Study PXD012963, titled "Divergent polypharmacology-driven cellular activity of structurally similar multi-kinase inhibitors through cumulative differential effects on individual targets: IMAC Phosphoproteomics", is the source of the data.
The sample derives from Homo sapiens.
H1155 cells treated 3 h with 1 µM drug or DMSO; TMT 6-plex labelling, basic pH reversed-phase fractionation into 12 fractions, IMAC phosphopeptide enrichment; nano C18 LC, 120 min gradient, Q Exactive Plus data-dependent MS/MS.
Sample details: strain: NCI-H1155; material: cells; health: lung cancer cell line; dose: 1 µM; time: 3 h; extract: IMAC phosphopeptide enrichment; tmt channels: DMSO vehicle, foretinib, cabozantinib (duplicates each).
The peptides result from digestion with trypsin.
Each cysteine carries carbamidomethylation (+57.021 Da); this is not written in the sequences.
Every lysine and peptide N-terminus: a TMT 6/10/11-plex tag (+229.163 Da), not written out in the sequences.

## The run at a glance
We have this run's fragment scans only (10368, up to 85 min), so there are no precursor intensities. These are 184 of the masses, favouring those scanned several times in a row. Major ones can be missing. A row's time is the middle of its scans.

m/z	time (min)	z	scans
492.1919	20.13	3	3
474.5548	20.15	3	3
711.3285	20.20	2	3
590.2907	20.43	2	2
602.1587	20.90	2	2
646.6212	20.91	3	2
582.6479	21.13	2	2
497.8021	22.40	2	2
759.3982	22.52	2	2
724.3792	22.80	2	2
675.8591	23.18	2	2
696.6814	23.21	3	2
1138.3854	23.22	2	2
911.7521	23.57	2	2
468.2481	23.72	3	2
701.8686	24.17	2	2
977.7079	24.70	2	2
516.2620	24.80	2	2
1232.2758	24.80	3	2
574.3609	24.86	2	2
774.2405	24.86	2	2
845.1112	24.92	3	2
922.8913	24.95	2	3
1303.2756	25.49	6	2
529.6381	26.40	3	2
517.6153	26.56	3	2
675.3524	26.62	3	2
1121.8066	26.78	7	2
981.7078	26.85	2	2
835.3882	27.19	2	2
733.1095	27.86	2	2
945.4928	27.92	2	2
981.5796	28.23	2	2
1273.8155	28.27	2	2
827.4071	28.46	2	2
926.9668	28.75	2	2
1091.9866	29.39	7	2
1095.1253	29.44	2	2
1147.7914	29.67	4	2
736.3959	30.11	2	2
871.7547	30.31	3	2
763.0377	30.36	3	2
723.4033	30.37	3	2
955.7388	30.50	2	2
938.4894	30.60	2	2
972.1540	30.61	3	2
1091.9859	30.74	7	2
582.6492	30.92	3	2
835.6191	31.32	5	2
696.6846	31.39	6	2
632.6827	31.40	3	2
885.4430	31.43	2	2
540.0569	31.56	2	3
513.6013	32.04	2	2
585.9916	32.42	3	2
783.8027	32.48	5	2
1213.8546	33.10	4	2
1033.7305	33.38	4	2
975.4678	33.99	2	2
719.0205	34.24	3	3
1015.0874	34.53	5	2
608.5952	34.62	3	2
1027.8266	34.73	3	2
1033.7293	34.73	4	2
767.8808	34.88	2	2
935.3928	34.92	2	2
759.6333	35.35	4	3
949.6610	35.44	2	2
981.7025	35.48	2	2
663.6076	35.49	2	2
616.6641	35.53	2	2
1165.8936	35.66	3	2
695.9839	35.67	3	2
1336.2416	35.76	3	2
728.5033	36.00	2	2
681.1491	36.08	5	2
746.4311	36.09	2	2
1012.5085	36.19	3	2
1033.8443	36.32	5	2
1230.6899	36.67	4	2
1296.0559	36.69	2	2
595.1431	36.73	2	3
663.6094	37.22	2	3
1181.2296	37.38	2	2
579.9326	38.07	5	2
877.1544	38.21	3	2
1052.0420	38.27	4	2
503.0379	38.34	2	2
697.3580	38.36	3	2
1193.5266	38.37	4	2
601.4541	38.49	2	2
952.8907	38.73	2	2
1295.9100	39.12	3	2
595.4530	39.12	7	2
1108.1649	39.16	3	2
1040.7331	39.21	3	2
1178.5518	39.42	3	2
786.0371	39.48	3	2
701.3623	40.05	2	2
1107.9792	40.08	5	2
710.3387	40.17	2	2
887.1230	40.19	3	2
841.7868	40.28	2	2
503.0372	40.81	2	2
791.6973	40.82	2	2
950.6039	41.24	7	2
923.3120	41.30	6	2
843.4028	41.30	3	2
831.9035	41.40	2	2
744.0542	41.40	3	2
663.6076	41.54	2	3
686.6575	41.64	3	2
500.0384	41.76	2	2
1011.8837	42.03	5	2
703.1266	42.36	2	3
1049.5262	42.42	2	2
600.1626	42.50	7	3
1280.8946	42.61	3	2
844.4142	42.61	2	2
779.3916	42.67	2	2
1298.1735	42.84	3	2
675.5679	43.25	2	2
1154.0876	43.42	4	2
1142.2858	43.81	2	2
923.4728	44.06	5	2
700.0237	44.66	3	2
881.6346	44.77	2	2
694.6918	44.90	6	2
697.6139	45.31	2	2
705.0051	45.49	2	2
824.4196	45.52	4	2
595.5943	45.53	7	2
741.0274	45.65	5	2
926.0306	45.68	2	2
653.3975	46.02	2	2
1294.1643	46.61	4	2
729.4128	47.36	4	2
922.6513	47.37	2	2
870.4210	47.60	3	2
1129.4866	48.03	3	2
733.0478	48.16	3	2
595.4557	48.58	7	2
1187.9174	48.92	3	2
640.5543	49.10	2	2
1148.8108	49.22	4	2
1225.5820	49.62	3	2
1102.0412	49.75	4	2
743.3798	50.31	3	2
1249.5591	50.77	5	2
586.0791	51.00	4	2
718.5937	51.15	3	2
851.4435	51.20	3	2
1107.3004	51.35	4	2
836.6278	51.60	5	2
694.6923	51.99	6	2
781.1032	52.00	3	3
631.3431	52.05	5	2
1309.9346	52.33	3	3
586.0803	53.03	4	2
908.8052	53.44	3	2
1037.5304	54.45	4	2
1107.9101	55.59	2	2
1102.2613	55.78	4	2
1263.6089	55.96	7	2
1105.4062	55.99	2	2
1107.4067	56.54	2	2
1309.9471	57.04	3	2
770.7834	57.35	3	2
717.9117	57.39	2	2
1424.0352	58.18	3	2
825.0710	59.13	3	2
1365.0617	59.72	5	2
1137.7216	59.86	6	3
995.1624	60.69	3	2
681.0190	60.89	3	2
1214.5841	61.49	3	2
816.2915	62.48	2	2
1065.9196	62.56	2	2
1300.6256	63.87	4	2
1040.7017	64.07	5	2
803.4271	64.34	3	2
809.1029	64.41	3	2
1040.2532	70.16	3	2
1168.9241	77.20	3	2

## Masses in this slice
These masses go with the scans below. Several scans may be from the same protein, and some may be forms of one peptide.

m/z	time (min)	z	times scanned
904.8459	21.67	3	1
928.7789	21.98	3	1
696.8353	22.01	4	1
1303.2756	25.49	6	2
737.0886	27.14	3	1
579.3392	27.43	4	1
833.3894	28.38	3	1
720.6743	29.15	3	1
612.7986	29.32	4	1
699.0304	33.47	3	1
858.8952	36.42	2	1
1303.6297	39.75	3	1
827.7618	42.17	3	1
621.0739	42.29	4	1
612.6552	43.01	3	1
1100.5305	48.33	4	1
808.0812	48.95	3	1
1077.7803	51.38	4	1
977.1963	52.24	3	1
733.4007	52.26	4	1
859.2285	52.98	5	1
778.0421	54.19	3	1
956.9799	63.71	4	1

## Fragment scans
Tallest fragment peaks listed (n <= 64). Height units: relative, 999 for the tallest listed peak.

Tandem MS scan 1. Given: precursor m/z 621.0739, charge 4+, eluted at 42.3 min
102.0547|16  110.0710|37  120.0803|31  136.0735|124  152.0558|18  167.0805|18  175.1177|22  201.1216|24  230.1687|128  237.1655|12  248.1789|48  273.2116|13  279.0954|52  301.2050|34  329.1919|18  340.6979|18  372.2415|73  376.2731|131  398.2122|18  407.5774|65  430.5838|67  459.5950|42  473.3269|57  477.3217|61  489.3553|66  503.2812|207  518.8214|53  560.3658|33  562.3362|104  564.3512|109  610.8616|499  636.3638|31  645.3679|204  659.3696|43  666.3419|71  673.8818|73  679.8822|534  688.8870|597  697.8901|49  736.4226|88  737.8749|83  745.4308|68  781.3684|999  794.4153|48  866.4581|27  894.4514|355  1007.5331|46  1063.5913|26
Explained peaks:
  136.07 immonium Y
  201.12 internal IS
  230.17 tag ion
  273.21 a1
  279.10 internal YD
  301.21 b1
  372.24 b2
  376.27 y1
  407.58 y7+++
  477.32 y2
  503.28 b3
  518.82 y5++
  562.34 y6++
  564.35 y3
  610.86 y7++
  645.37 y8-H3PO4++
  666.34 b4
  688.89 y9-H3PO4++
  737.87 y9++
  745.43 y10-H3PO4++
  781.37 b5
  794.42 y10++
  866.46 a6
  894.45 b6
  1007.53 b7
Sequence: AAMYDIISS[+79.9663]PSKDSTK 98%

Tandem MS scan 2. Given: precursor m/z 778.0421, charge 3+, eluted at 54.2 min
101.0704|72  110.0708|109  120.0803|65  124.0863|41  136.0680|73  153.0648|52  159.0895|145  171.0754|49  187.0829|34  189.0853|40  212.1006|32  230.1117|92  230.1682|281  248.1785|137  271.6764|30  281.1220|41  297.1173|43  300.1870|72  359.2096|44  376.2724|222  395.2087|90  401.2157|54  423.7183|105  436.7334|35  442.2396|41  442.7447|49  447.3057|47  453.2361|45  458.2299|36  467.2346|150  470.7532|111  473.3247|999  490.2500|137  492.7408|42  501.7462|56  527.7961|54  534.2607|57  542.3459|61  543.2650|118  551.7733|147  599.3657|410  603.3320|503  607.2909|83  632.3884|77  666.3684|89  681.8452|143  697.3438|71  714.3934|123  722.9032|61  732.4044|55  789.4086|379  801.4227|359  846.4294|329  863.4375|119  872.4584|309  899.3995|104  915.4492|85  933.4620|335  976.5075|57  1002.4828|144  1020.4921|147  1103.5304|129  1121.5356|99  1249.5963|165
Explained peaks:
  101.07 immonium Q
  159.09 immonium W
  171.08 internal ST-H2O
  189.09 internal ST
  212.10 internal TQ-H2O
  230.11 internal TQ
  230.17 tag ion
  271.68 y3-H3PO4++
  300.19 y4-H3PO4++
  359.21 b1
  376.27 y1
  401.22 y6-H3PO4++
  436.73 y7-H3PO4++
  473.32 y2
  490.25 b2
  542.35 y3-H3PO4
  599.37 y4-H3PO4
  603.33 b3
  697.34 y4
  714.39 y5-H3PO4
  789.41 b4
  801.42 y6-H3PO4
  846.43 b5
  872.46 y7-H3PO4
  899.40 y6
  915.45 b6-H2O
  933.46 b6
  1002.48 b7-H2O
  1020.49 b7
  1103.53 b8-H2O
  1121.54 b8
  1249.60 b9
Sequence: EMLWGSSTQLASDGS[+79.9663]PK 99%

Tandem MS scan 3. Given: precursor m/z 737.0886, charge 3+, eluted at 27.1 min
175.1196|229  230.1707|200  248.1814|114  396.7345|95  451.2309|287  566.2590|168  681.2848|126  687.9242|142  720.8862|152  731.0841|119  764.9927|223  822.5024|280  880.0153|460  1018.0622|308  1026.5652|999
Explained peaks:
  175.12 y1
  230.17 tag ion
  451.23 y3
  566.26 y4
  681.28 y5
  731.08 parent-H2O+++
  764.99 b8++
  822.50 b9++
  880.02 b10++
  1018.06 b12++
Sequence: AKVGELKDDDFER 90%

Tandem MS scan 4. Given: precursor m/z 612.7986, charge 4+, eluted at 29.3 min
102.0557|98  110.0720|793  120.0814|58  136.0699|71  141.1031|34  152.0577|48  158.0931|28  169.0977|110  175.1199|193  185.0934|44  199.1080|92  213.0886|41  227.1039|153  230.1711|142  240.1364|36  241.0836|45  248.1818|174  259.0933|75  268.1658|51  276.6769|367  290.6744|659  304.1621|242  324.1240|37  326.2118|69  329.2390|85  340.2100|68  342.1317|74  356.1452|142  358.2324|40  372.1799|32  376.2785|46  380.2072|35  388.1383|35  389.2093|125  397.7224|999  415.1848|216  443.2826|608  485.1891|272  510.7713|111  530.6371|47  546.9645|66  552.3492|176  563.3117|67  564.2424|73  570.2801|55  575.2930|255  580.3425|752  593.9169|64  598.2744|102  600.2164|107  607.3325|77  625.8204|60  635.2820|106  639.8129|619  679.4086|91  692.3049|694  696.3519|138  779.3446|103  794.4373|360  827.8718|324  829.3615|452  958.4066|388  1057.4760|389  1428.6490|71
Explained peaks:
  102.06 immonium E
  110.07 immonium H
  158.09 y1-NH3
  175.12 y1
  185.09 internal DP-CO
  199.11 internal PE-CO
  213.09 internal DP
  227.10 internal PE
  230.17 tag ion
  241.08 internal EE-H2O
  259.09 internal EE
  290.67 b3++
  304.16 y2
  329.24 b1
  340.21 b4++
  342.13 internal DPE
  356.15 internal PEE
  372.18 internal EEI
  388.14 internal EEE
  389.21 b5-NH3++
  397.72 b5++
  415.18 y7++
  443.28 b2
  485.19 internal PEEE
  510.77 b7++
  552.35 a3
  563.31 b3-NH3
  564.24 y4
  575.29 b8++
  580.34 b3
  598.27 internal PEEEI
  635.28 y5
  639.81 b9++
  679.41 b4
  692.30 y6
  696.35 b10++
  779.34 y13++
  794.44 b5
  827.87 y14++
  829.36 y7
  958.41 y8
  1057.48 y9
  1428.65 y12
Sequence: VNHVDPEEEIVEHGAMEER 99%

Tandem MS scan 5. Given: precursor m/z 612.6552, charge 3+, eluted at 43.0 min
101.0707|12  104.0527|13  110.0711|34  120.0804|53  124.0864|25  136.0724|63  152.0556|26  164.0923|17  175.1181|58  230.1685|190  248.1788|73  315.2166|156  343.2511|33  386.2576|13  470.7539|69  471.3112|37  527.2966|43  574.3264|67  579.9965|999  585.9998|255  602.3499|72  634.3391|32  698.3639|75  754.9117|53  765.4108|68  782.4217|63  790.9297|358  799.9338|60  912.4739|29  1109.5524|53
Explained peaks:
  101.07 immonium Q
  104.05 immonium M
  120.08 immonium F
  136.07 immonium Y
  175.12 y1
  230.17 tag ion
  315.22 y3++
  343.25 b1
  471.31 b2
  580.00 parent-H3PO4+++
  602.35 b3
  634.34 y8-H3PO4++
  698.36 y9-H3PO4++
  765.41 b4
  912.47 b5
  1109.55 b7-H3PO4
Sequence: LQMYFQS[+79.9663]PKR 90%

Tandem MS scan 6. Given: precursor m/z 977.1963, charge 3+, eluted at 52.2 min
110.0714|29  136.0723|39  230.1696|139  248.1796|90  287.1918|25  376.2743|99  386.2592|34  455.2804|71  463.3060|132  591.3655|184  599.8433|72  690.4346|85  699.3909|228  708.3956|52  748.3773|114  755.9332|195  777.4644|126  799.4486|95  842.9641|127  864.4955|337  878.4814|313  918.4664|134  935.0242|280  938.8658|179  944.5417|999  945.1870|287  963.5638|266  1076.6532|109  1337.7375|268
Explained peaks:
  230.17 tag ion
  287.19 b1
  376.27 y1
  386.26 b2
  455.28 b3-H3PO4
  463.31 y2
  591.37 y3
  599.84 b7-H3PO4++
  690.43 y4
  699.39 b9-H3PO4++
  748.38 b9++
  755.93 b10-H3PO4++
  777.46 y5
  799.45 b11-H3PO4++
  842.96 b12-H3PO4++
  864.50 y6
  878.48 b13-H3PO4++
  918.47 b13-H2O++
  935.02 b14-H3PO4++
  944.54 parent-H3PO4+++
  963.56 y7
  1076.65 y8
Sequence: GVS[+79.9663]QEKEAQISSAIVSSVQSK 99%

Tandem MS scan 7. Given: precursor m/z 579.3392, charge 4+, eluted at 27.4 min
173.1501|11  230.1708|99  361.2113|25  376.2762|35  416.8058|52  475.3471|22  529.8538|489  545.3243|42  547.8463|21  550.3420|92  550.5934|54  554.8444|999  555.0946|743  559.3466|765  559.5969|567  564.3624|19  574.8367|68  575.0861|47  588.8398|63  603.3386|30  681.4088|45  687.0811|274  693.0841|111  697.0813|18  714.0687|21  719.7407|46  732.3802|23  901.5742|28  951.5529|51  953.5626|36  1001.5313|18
Explained peaks:
  230.17 tag ion
  361.21 b1
  376.28 y1
  416.81 y3++
  475.35 y2
  529.85 y5++
  545.32 b5++
  554.84 parent-H3PO4++++
  555.09 parent-H3PO4++++ 13C
  564.36 y6-H3PO4++
  574.84 parent-H2O++++
  575.09 parent-NH3++++
  603.34 b3
  732.38 b4
Sequence: MLEEKS[+79.9663]PEKVK 99%

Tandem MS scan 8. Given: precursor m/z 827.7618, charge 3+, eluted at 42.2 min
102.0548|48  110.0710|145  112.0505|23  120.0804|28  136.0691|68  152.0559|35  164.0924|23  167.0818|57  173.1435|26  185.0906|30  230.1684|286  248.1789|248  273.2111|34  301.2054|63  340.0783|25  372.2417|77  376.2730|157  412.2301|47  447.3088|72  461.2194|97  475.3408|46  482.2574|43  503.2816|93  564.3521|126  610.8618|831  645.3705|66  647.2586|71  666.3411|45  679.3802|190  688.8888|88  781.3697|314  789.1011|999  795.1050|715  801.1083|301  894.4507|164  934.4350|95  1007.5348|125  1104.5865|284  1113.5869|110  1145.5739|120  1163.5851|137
The same neutral mass as scan 1, at another charge and at about the same time. Shared peaks include scan 1's b3, b4, b5, b6, b7, y1, y3 and y7++.
Explained peaks:
  167.08 internal PS-H2O
  185.09 internal PS
  230.17 tag ion
  273.21 a1
  301.21 b1
  372.24 b2
  376.27 y1
  503.28 b3
  564.35 y3
  610.86 y7++
  645.37 y8-H3PO4++
  666.34 b4
  679.38 y4
  688.89 y9-H3PO4++
  781.37 b5
  795.11 parent-H3PO4+++
  894.45 b6
  1007.53 b7
  1163.59 b9-H3PO4
Sequence: AAMYDIISS[+79.9663]PSKDSTK 98%

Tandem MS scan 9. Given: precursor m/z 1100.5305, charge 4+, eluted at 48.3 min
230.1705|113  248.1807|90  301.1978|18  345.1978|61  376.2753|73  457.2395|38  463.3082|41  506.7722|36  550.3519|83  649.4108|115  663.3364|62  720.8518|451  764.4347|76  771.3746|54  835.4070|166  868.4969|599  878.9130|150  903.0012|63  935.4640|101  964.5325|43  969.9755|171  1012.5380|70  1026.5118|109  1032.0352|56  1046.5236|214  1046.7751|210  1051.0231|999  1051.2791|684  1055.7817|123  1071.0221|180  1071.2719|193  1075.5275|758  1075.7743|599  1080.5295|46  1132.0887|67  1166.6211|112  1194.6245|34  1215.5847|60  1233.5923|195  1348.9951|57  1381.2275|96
Explained peaks:
  230.17 tag ion
  345.20 b1
  376.28 y1
  457.24 b5++
  463.31 y2
  506.77 b6++
  649.41 y4
  663.34 b9++
  720.85 b10++
  764.43 y5
  771.37 b11++
  835.41 b12++
  868.50 y12++
  878.91 b13++
  903.00 y13-H3PO4++
  935.46 b14++
  969.98 b15-H3PO4++
  1012.54 b6
  1026.51 b16-H3PO4++
  1032.04 y15-H3PO4++
  1075.53 parent-H3PO4++++
  1075.77 parent-H3PO4++++ 13C
  1194.62 y9
Sequence: DRWPEVSPEDTQSLS[+79.9663]LSEES[+79.9663]PSKETSLDVSSK as its M+2 isotope 85%; or DRWPEVSPEDTQSLSLS[+79.9663]EES[+79.9663]PSKETSLDVSSK as its M+2 isotope 5%
Too few site-determining ions to place the modification firmly.

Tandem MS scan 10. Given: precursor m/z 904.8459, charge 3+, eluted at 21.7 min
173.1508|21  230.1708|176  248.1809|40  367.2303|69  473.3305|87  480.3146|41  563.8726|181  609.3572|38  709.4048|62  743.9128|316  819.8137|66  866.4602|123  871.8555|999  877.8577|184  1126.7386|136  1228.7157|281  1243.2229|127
Explained peaks:
  230.17 tag ion
  367.23 b1
  473.33 y2
  480.31 b2
  563.87 y6++
  609.36 b3
  709.40 b9++
  743.91 b10-H3PO4++
  866.46 b6
  1126.74 y6
Sequence: HLEAADKGHS[+79.9663]PAQKPK as its M+2 isotope 90%

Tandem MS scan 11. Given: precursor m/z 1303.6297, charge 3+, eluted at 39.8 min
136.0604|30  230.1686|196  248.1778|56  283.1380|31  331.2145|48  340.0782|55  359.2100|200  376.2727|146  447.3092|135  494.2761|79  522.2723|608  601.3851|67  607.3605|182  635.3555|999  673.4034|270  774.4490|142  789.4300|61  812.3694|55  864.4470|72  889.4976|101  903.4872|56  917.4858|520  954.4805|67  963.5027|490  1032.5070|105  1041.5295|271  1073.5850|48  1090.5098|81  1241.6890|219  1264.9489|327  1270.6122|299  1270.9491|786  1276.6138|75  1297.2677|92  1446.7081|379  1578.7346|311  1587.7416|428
Explained peaks:
  230.17 tag ion
  283.14 internal PGQ
  331.21 a1
  359.21 b1
  376.27 y1
  447.31 y2
  494.28 a2
  522.27 b2
  607.36 a3
  635.36 b3
  673.40 y4
  774.45 y5
  789.43 b5
  864.45 y14++
  903.49 y6
  917.49 b6
  963.50 y16++
  1041.53 y18-H3PO4++
  1090.51 y18++
  1241.69 y10
Sequence: EYIPGQPPLSQSSDSS[+79.9663]PTRNSEPAGLETPEAK as its M+1 isotope 80%; or EYIPGQPPLSQSSDS[+79.9663]SPTRNSEPAGLETPEAK as its M+1 isotope 5%
Too few site-determining ions to place the modification firmly.

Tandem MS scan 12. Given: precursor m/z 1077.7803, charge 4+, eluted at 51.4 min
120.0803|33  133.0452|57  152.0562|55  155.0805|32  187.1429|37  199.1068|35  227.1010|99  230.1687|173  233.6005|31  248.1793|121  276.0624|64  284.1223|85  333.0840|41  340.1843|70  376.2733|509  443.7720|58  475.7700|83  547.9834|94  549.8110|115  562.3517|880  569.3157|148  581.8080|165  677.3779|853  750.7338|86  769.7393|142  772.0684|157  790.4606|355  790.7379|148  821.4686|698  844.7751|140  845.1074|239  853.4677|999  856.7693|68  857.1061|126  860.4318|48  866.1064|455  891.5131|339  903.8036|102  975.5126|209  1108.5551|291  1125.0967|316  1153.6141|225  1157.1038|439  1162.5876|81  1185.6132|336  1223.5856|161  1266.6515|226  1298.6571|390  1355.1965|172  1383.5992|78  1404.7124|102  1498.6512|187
Explained peaks:
  120.08 immonium F
  155.08 internal GP
  199.11 internal EP-CO
  227.10 internal EP
  230.17 tag ion
  276.06 internal DC
  284.12 internal ADP
  333.08 internal CDG
  340.18 internal PEI
  376.27 y1
  475.77 b4++
  562.35 y2
  569.32 b9+++
  581.81 b6++
  677.38 y3
  790.46 y4
  790.74 b15+++
  853.47 b9++
  866.11 b17+++
  891.51 y5
  903.80 b18+++
  1108.56 y7
  1157.10 b14++
  1185.61 b15++
  1223.59 y8
  1298.66 b17++
  1355.20 b18++
  1383.60 y9
  1498.65 y10
Sequence: M[+15.9949]KSEPDKADPFSFEGPEIVDCDGCTIDWK as its M+2 isotope 99%

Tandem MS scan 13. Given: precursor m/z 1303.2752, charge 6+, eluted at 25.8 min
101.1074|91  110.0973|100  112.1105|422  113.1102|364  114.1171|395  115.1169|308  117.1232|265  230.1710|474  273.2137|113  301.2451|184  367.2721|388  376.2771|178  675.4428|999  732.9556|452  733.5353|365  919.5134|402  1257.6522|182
Explained peaks: no ion series assigned
Sequence: unidentified

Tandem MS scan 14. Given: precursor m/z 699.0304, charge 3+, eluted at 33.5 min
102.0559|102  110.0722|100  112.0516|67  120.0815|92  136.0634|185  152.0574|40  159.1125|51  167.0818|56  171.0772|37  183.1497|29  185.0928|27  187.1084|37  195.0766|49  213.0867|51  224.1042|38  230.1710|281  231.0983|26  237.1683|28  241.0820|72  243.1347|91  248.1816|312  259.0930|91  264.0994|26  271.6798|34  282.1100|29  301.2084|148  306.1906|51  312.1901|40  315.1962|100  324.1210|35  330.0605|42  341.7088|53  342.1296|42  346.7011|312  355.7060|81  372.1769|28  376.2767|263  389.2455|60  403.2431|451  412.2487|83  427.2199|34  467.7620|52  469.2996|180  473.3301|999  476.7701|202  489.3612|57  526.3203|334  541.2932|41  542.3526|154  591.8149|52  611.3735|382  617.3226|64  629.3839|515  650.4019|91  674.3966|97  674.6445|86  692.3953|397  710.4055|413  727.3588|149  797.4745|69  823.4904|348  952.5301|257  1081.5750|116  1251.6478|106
Explained peaks:
  102.06 immonium E
  159.11 internal SV-CO
  167.08 internal PS-H2O
  185.09 internal PS
  187.11 internal SV
  213.09 internal ET-H2O
  230.17 tag ion
  231.10 internal ET
  237.17 y2++
  241.08 internal EE-H2O
  243.13 internal LE
  259.09 internal EE
  271.68 y3-H3PO4++
  301.21 b1
  315.20 y4-H3PO4++
  372.18 internal LEE
  376.28 y1
  427.22 internal PSLE
  469.30 b3
  473.33 y2
  526.32 b4
  542.35 y3-H3PO4
  629.38 y4-H3PO4
  692.40 b6-H2O
  710.41 b6
  727.36 y4
  823.49 b7
  952.53 b8
  1081.58 b9
  1251.65 b11-H2O
Sequence: APAGPSLEETSVSS[+79.9663]PK 99%

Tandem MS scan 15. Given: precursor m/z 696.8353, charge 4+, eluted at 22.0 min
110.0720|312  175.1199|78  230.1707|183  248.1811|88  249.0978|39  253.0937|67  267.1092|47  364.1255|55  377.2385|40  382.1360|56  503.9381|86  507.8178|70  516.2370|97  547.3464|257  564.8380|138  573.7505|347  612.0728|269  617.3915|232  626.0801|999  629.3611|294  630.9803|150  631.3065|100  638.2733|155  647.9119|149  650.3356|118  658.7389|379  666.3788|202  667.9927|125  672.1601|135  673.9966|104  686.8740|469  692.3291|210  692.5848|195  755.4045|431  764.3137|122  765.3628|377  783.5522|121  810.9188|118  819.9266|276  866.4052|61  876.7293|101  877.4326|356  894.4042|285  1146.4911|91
Explained peaks:
  110.07 immonium H
  175.12 y1
  230.17 tag ion
  249.10 internal EH-H2O
  253.09 internal HD
  267.11 internal EH
  364.13 internal DEH-H2O
  377.24 b1
  382.14 internal DEH
  503.94 y12+++
  507.82 y8++
  516.24 b7++
  564.84 y9++
  573.75 b8++
  629.36 y10++
  630.98 y15+++
  638.27 b9++
  650.34 b4
  674.00 y16+++
  686.87 y11++
  692.33 parent-H2O++++
  692.58 parent-NH3++++
  755.40 y12++
  764.31 b11++
  765.36 b5
  810.92 y13-H2O++
  819.93 y13++
  866.41 a6
  877.43 y14++
  894.40 b6
  1146.49 b8
Sequence: FASDDEHDEHDENGATGPVKR 99%

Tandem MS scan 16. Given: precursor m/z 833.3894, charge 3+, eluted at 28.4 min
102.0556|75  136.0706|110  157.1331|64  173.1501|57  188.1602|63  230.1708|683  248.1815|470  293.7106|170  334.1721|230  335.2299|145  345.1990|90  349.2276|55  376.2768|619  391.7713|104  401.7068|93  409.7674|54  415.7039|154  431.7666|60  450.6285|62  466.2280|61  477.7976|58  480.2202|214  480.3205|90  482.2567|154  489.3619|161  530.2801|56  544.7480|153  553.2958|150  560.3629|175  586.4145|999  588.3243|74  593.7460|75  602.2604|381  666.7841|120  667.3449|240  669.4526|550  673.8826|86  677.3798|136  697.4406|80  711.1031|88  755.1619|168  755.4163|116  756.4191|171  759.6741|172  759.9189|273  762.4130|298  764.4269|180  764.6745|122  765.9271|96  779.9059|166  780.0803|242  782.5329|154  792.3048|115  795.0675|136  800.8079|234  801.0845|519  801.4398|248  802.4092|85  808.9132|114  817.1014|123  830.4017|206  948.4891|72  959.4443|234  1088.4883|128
Explained peaks:
  102.06 immonium E
  230.17 tag ion
  293.71 y3++
  334.17 b4++
  335.23 y4-H3PO4++
  345.20 b1
  376.28 y1
  391.77 y5-H3PO4++
  415.70 b5++
  477.80 y7-H3PO4++
  482.26 b2
  489.36 y2
  544.75 b7++
  553.30 b3
  586.41 y3
  593.75 b8-NH3++
  602.26 b8++
  666.78 b9++
  667.34 b4
  669.45 y4-H3PO4
  782.53 y5-H3PO4
  802.41 a5
  830.40 b5
  959.44 b6
  1088.49 b7
Sequence: DHANYEEDENGDIT[+79.9663]PIK 99%

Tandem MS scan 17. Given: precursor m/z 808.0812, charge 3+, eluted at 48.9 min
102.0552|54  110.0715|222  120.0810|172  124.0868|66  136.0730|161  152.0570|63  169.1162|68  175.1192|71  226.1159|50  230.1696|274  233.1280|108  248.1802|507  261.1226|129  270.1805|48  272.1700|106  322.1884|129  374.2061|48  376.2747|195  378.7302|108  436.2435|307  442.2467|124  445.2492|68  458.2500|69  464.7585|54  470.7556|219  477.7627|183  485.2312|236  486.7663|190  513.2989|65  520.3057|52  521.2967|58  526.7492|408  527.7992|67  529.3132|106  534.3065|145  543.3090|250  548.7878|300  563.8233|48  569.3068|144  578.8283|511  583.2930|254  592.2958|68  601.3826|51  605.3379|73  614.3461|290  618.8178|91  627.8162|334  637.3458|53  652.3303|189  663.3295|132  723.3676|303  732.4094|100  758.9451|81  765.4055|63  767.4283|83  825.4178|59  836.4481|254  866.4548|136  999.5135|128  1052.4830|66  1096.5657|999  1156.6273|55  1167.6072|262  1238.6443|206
Explained peaks:
  110.07 immonium H
  136.07 immonium Y
  175.12 y1
  230.17 tag ion
  233.13 internal PY-CO
  261.12 internal PY
  272.17 y2
  322.19 b4-H3PO4++
  374.21 internal PYL
  378.73 b5-H3PO4++
  436.24 b6-H3PO4++
  458.25 y3
  485.23 b6++
  486.77 b7-H3PO4++
  526.75 b7-H2O++
  543.31 b8-H3PO4++
  548.79 y9++
  578.83 b9-H3PO4++
  583.29 b8-H2O++
  592.30 b8++
  614.35 b10-H3PO4++
  618.82 b9-H2O++
  627.82 b9++
  652.33 y5
  663.33 b10++
  723.37 y6
  836.45 y7
  999.51 y8
  1052.48 b7-H2O
  1096.57 y9
  1167.61 y10
  1238.64 y11
Sequence: RTSS[+79.9663]LDTLAAPYLAGHWPR as its M+1 isotope 50%; or RTS[+79.9663]SLDTLAAPYLAGHWPR as its M+1 isotope 35%; or RT[+79.9663]SSLDTLAAPYLAGHWPR as its M+1 isotope 15%
Too few site-determining ions to place the modification firmly.

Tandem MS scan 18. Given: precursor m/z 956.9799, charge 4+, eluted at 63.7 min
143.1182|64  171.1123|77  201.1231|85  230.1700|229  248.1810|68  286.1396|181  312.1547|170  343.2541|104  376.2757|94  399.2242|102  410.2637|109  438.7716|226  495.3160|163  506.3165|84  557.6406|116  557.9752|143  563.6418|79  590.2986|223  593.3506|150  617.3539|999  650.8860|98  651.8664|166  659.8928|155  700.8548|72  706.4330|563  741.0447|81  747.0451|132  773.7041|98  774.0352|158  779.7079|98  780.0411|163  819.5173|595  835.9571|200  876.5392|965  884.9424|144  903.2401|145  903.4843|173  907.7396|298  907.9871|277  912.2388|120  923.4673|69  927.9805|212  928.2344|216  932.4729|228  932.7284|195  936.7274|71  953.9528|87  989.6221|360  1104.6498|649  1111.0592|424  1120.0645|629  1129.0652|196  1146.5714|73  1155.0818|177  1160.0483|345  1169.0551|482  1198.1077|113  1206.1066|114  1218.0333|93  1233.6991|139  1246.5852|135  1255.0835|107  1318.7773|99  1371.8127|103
Explained peaks:
  143.12 internal LG-CO
  171.11 internal LG
  201.12 internal SL
  230.17 tag ion
  286.14 internal GID
  343.25 b1
  376.28 y1
  399.22 internal LGID
  506.32 b2
  590.30 y10+++
  593.35 b3
  617.35 y6++
  651.87 y7-H3PO4++
  700.85 y7++
  706.43 b4
  819.52 b5
  835.96 y10-H3PO4++
  876.54 b6
  884.94 y10++
  989.62 b7
  1104.65 b8
  1146.57 b19-NH3++
  1155.08 b19++
  1169.06 y16-H3PO4++
  1218.03 y16++
  1233.70 y6
  1318.78 b10
  1371.81 b11-H2O
Sequence: LYSLLGIDLTAPSNNSS[+79.9663]PRDS[+79.9663]PCKENK as its M+1 isotope 90%; or LYSLLGIDLTAPS[+79.9663]NNSSPRDS[+79.9663]PCKENK as its M+1 isotope 5%
Too few site-determining ions to place the modification firmly.

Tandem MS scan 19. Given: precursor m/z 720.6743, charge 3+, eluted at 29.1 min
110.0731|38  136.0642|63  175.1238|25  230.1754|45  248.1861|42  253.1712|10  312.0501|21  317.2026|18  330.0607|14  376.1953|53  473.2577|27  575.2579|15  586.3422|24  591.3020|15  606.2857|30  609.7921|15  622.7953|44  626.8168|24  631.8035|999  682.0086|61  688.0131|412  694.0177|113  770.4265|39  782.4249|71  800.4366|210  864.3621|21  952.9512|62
Explained peaks:
  317.20 b1
  376.20 y4
  473.26 b3-H3PO4
  575.26 y10++
  586.34 b4-H3PO4
  606.29 y6
  622.80 y11-H2O++
  631.80 y11++
  688.01 parent-H3PO4+++
  800.44 b6-H3PO4
  864.36 y8
Sequence: SS[+79.9663]SLVDIREEETEGGSR 50%; or SSS[+79.9663]LVDIREEETEGGSR 45%
Too few site-determining ions to place the modification firmly.

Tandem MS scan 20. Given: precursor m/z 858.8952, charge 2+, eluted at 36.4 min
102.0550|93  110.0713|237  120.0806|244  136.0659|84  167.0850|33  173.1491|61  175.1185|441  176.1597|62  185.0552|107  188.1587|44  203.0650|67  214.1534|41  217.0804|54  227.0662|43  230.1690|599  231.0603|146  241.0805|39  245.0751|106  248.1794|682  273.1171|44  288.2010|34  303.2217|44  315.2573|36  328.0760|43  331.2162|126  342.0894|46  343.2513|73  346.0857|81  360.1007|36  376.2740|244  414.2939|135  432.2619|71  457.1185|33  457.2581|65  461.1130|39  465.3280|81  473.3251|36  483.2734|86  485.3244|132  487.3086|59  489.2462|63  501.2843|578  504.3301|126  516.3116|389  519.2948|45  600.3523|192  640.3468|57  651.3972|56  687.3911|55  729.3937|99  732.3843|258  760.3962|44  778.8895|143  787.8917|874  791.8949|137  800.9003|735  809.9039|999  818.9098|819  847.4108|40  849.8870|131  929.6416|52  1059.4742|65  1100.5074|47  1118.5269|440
Explained peaks:
  175.12 y1
  230.17 tag ion
  273.12 y2-NH3
  303.22 a1
  331.22 b1
  432.26 b2
  501.28 b3-H3PO4
  516.31 y4
  732.38 y6
  809.90 parent-H3PO4++
  847.41 y7
  849.89 parent-H2O++
  1100.51 y10-H2O
  1118.53 y10
Sequence: TTS[+79.9663]PSSDTDLLDR 95%

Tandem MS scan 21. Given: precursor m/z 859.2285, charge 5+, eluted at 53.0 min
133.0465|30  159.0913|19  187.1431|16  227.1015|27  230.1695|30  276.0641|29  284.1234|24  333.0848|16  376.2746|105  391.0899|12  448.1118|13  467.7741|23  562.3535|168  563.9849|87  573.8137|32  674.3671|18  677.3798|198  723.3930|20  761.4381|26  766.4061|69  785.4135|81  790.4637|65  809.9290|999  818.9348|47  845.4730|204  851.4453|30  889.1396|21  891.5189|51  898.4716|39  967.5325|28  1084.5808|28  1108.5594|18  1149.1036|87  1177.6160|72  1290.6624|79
Explained peaks:
  159.09 immonium W
  227.10 internal EP
  230.17 tag ion
  276.06 internal DC
  284.12 internal ADP
  333.08 internal CDG
  376.27 y1
  391.09 internal DCD
  448.11 internal DCDG
  467.77 b4++
  562.35 y2
  563.98 b9+++
  573.81 b6++
  674.37 b12+++
  677.38 y3
  723.39 b13+++
  766.41 b14+++
  785.41 b15+++
  790.46 y4
  845.47 b9++
  891.52 y5
  898.47 b18+++
  967.53 b11++
  1084.58 b13++
  1108.56 y7
  1149.10 b14++
  1177.62 b15++
  1290.66 b17++
Sequence: MKSEPDKADPFSFEGPEIVDCDGCTIDWK as its M+2 isotope 99%

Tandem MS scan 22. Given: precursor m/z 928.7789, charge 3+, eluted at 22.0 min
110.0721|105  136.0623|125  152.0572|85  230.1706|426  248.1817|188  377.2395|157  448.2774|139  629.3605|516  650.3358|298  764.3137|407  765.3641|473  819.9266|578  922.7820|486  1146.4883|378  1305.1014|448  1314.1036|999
Same neutral mass as scan 15, at another charge and at about the same time. The peaks in common include scan 15's b1, b4, b5, b8, b11++, y10++ and y13++.
Explained peaks:
  110.07 immonium H
  230.17 tag ion
  377.24 b1
  448.28 b2
  629.36 y10++
  650.34 b4
  764.31 b11++
  765.36 b5
  819.93 y13++
  922.78 parent-H2O+++
  1146.49 b8
Sequence: FASDDEHDEHDENGATGPVKR 90%

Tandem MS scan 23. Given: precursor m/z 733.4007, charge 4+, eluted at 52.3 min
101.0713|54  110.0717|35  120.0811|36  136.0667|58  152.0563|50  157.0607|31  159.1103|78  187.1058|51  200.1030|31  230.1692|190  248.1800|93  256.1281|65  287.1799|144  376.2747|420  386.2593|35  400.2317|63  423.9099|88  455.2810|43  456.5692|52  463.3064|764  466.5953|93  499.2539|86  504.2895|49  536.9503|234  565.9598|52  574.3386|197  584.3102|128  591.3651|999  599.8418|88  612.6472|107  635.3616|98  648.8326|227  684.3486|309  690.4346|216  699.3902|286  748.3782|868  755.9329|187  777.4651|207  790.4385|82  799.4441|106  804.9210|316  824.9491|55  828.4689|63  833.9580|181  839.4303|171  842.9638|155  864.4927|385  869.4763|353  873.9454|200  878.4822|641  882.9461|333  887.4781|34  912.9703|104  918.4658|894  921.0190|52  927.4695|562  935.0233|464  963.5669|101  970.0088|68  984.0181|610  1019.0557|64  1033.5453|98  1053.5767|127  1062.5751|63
Explained peaks:
  101.07 immonium Q
  187.11 internal VS
  200.10 internal AQ
  230.17 tag ion
  287.18 y3-H2O++
  376.27 y1
  386.26 b2
  455.28 b3-H3PO4
  463.31 y2
  584.31 b6++
  591.37 y3
  599.84 b7-H3PO4++
  635.36 b8-H3PO4++
  648.83 b7++
  684.35 b8++
  690.43 y4
  699.39 b9-H3PO4++
  748.38 b9++
  755.93 b10-H3PO4++
  777.47 y5
  799.44 b11-H3PO4++
  804.92 b10++
  839.43 b11-H2O++
  842.96 b12-H3PO4++
  864.49 y6
  878.48 b13-H3PO4++
  882.95 b12-H2O++
  918.47 b13-H2O++
  927.47 b13++
  935.02 b14-H3PO4++
  963.57 y7
  984.02 b14++
  1033.55 b15++
Sequence: GVS[+79.9663]QEKEAQISSAIVSSVQSK as its M+1 isotope 99%

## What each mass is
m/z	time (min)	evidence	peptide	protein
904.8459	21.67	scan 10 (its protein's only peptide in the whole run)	HLEAADKGHS[+79.9663]PAQKPK as its M+2 isotope	ZNF638 (rests on one peptide)
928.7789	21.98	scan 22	FASDDEHDEHDENGATGPVKR	SSB
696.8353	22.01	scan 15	FASDDEHDEHDENGATGPVKR	SSB
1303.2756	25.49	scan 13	unassigned	-
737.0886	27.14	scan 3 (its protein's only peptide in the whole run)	AKVGELKDDDFER	MAP2K2 (rests on one peptide)
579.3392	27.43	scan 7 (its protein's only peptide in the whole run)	MLEEKS[+79.9663]PEKVK	MAP1A (rests on one peptide)
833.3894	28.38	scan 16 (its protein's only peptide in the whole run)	DHANYEEDENGDIT[+79.9663]PIK	MPHOSPH6 (rests on one peptide)
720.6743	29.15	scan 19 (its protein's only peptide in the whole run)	SS[+79.9663]SLVDIREEETEGGSR (site uncertain)	ALS2 (rests on one peptide)
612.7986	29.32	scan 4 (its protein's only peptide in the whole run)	VNHVDPEEEIVEHGAMEER	SPAG5 (rests on one peptide)
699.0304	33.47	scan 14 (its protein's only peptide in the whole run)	APAGPSLEETSVSS[+79.9663]PK	HEATR6 (rests on one peptide)
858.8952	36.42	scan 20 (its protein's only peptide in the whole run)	TTS[+79.9663]PSSDTDLLDR	PHF12 (rests on one peptide)
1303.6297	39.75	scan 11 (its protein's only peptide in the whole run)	EYIPGQPPLSQSSDSS[+79.9663]PTRNSEPAGLETPEAK as its M+1 isotope (site uncertain)	EPRS1 (rests on one peptide)
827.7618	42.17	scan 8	AAMYDIISS[+79.9663]PSKDSTK	NIPBL
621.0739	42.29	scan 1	AAMYDIISS[+79.9663]PSKDSTK	NIPBL
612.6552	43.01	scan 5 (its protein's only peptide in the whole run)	LQMYFQS[+79.9663]PKR	PARP14 (rests on one peptide)
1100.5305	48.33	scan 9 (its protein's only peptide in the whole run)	DRWPEVSPEDTQSLS[+79.9663]LSEES[+79.9663]PSKETSLDVSSK as its M+2 isotope (site uncertain)	MAP1A (rests on one peptide)
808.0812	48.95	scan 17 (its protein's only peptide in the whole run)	RTSS[+79.9663]LDTLAAPYLAGHWPR as its M+1 isotope (site uncertain)	FAM117B (rests on one peptide)
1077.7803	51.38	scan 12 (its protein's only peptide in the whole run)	M[+15.9949]KSEPDKADPFSFEGPEIVDCDGCTIDWK as its M+2 isotope	NAP1L4 (rests on one peptide)
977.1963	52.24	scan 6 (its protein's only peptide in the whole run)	GVS[+79.9663]QEKEAQISSAIVSSVQSK	SFSWAP (rests on one peptide)
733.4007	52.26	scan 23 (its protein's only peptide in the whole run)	GVS[+79.9663]QEKEAQISSAIVSSVQSK as its M+1 isotope	SFSWAP (rests on one peptide)
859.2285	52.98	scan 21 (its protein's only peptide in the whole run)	MKSEPDKADPFSFEGPEIVDCDGCTIDWK as its M+2 isotope	NAP1L4 (rests on one peptide)
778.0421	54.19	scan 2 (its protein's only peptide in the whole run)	EMLWGSSTQLASDGS[+79.9663]PK	DOCK11 (rests on one peptide)
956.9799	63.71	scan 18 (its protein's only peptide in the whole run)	LYSLLGIDLTAPSNNSS[+79.9663]PRDS[+79.9663]PCKENK as its M+1 isotope (site uncertain)	SBNO1 (rests on one peptide)

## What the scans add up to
- Scans 7 and 9: 2 peptides of Microtubule-associated protein 1A (MAP1A, P78559). These scans cover residues 1184-1215 and 1595-1605 of its 2803 residues.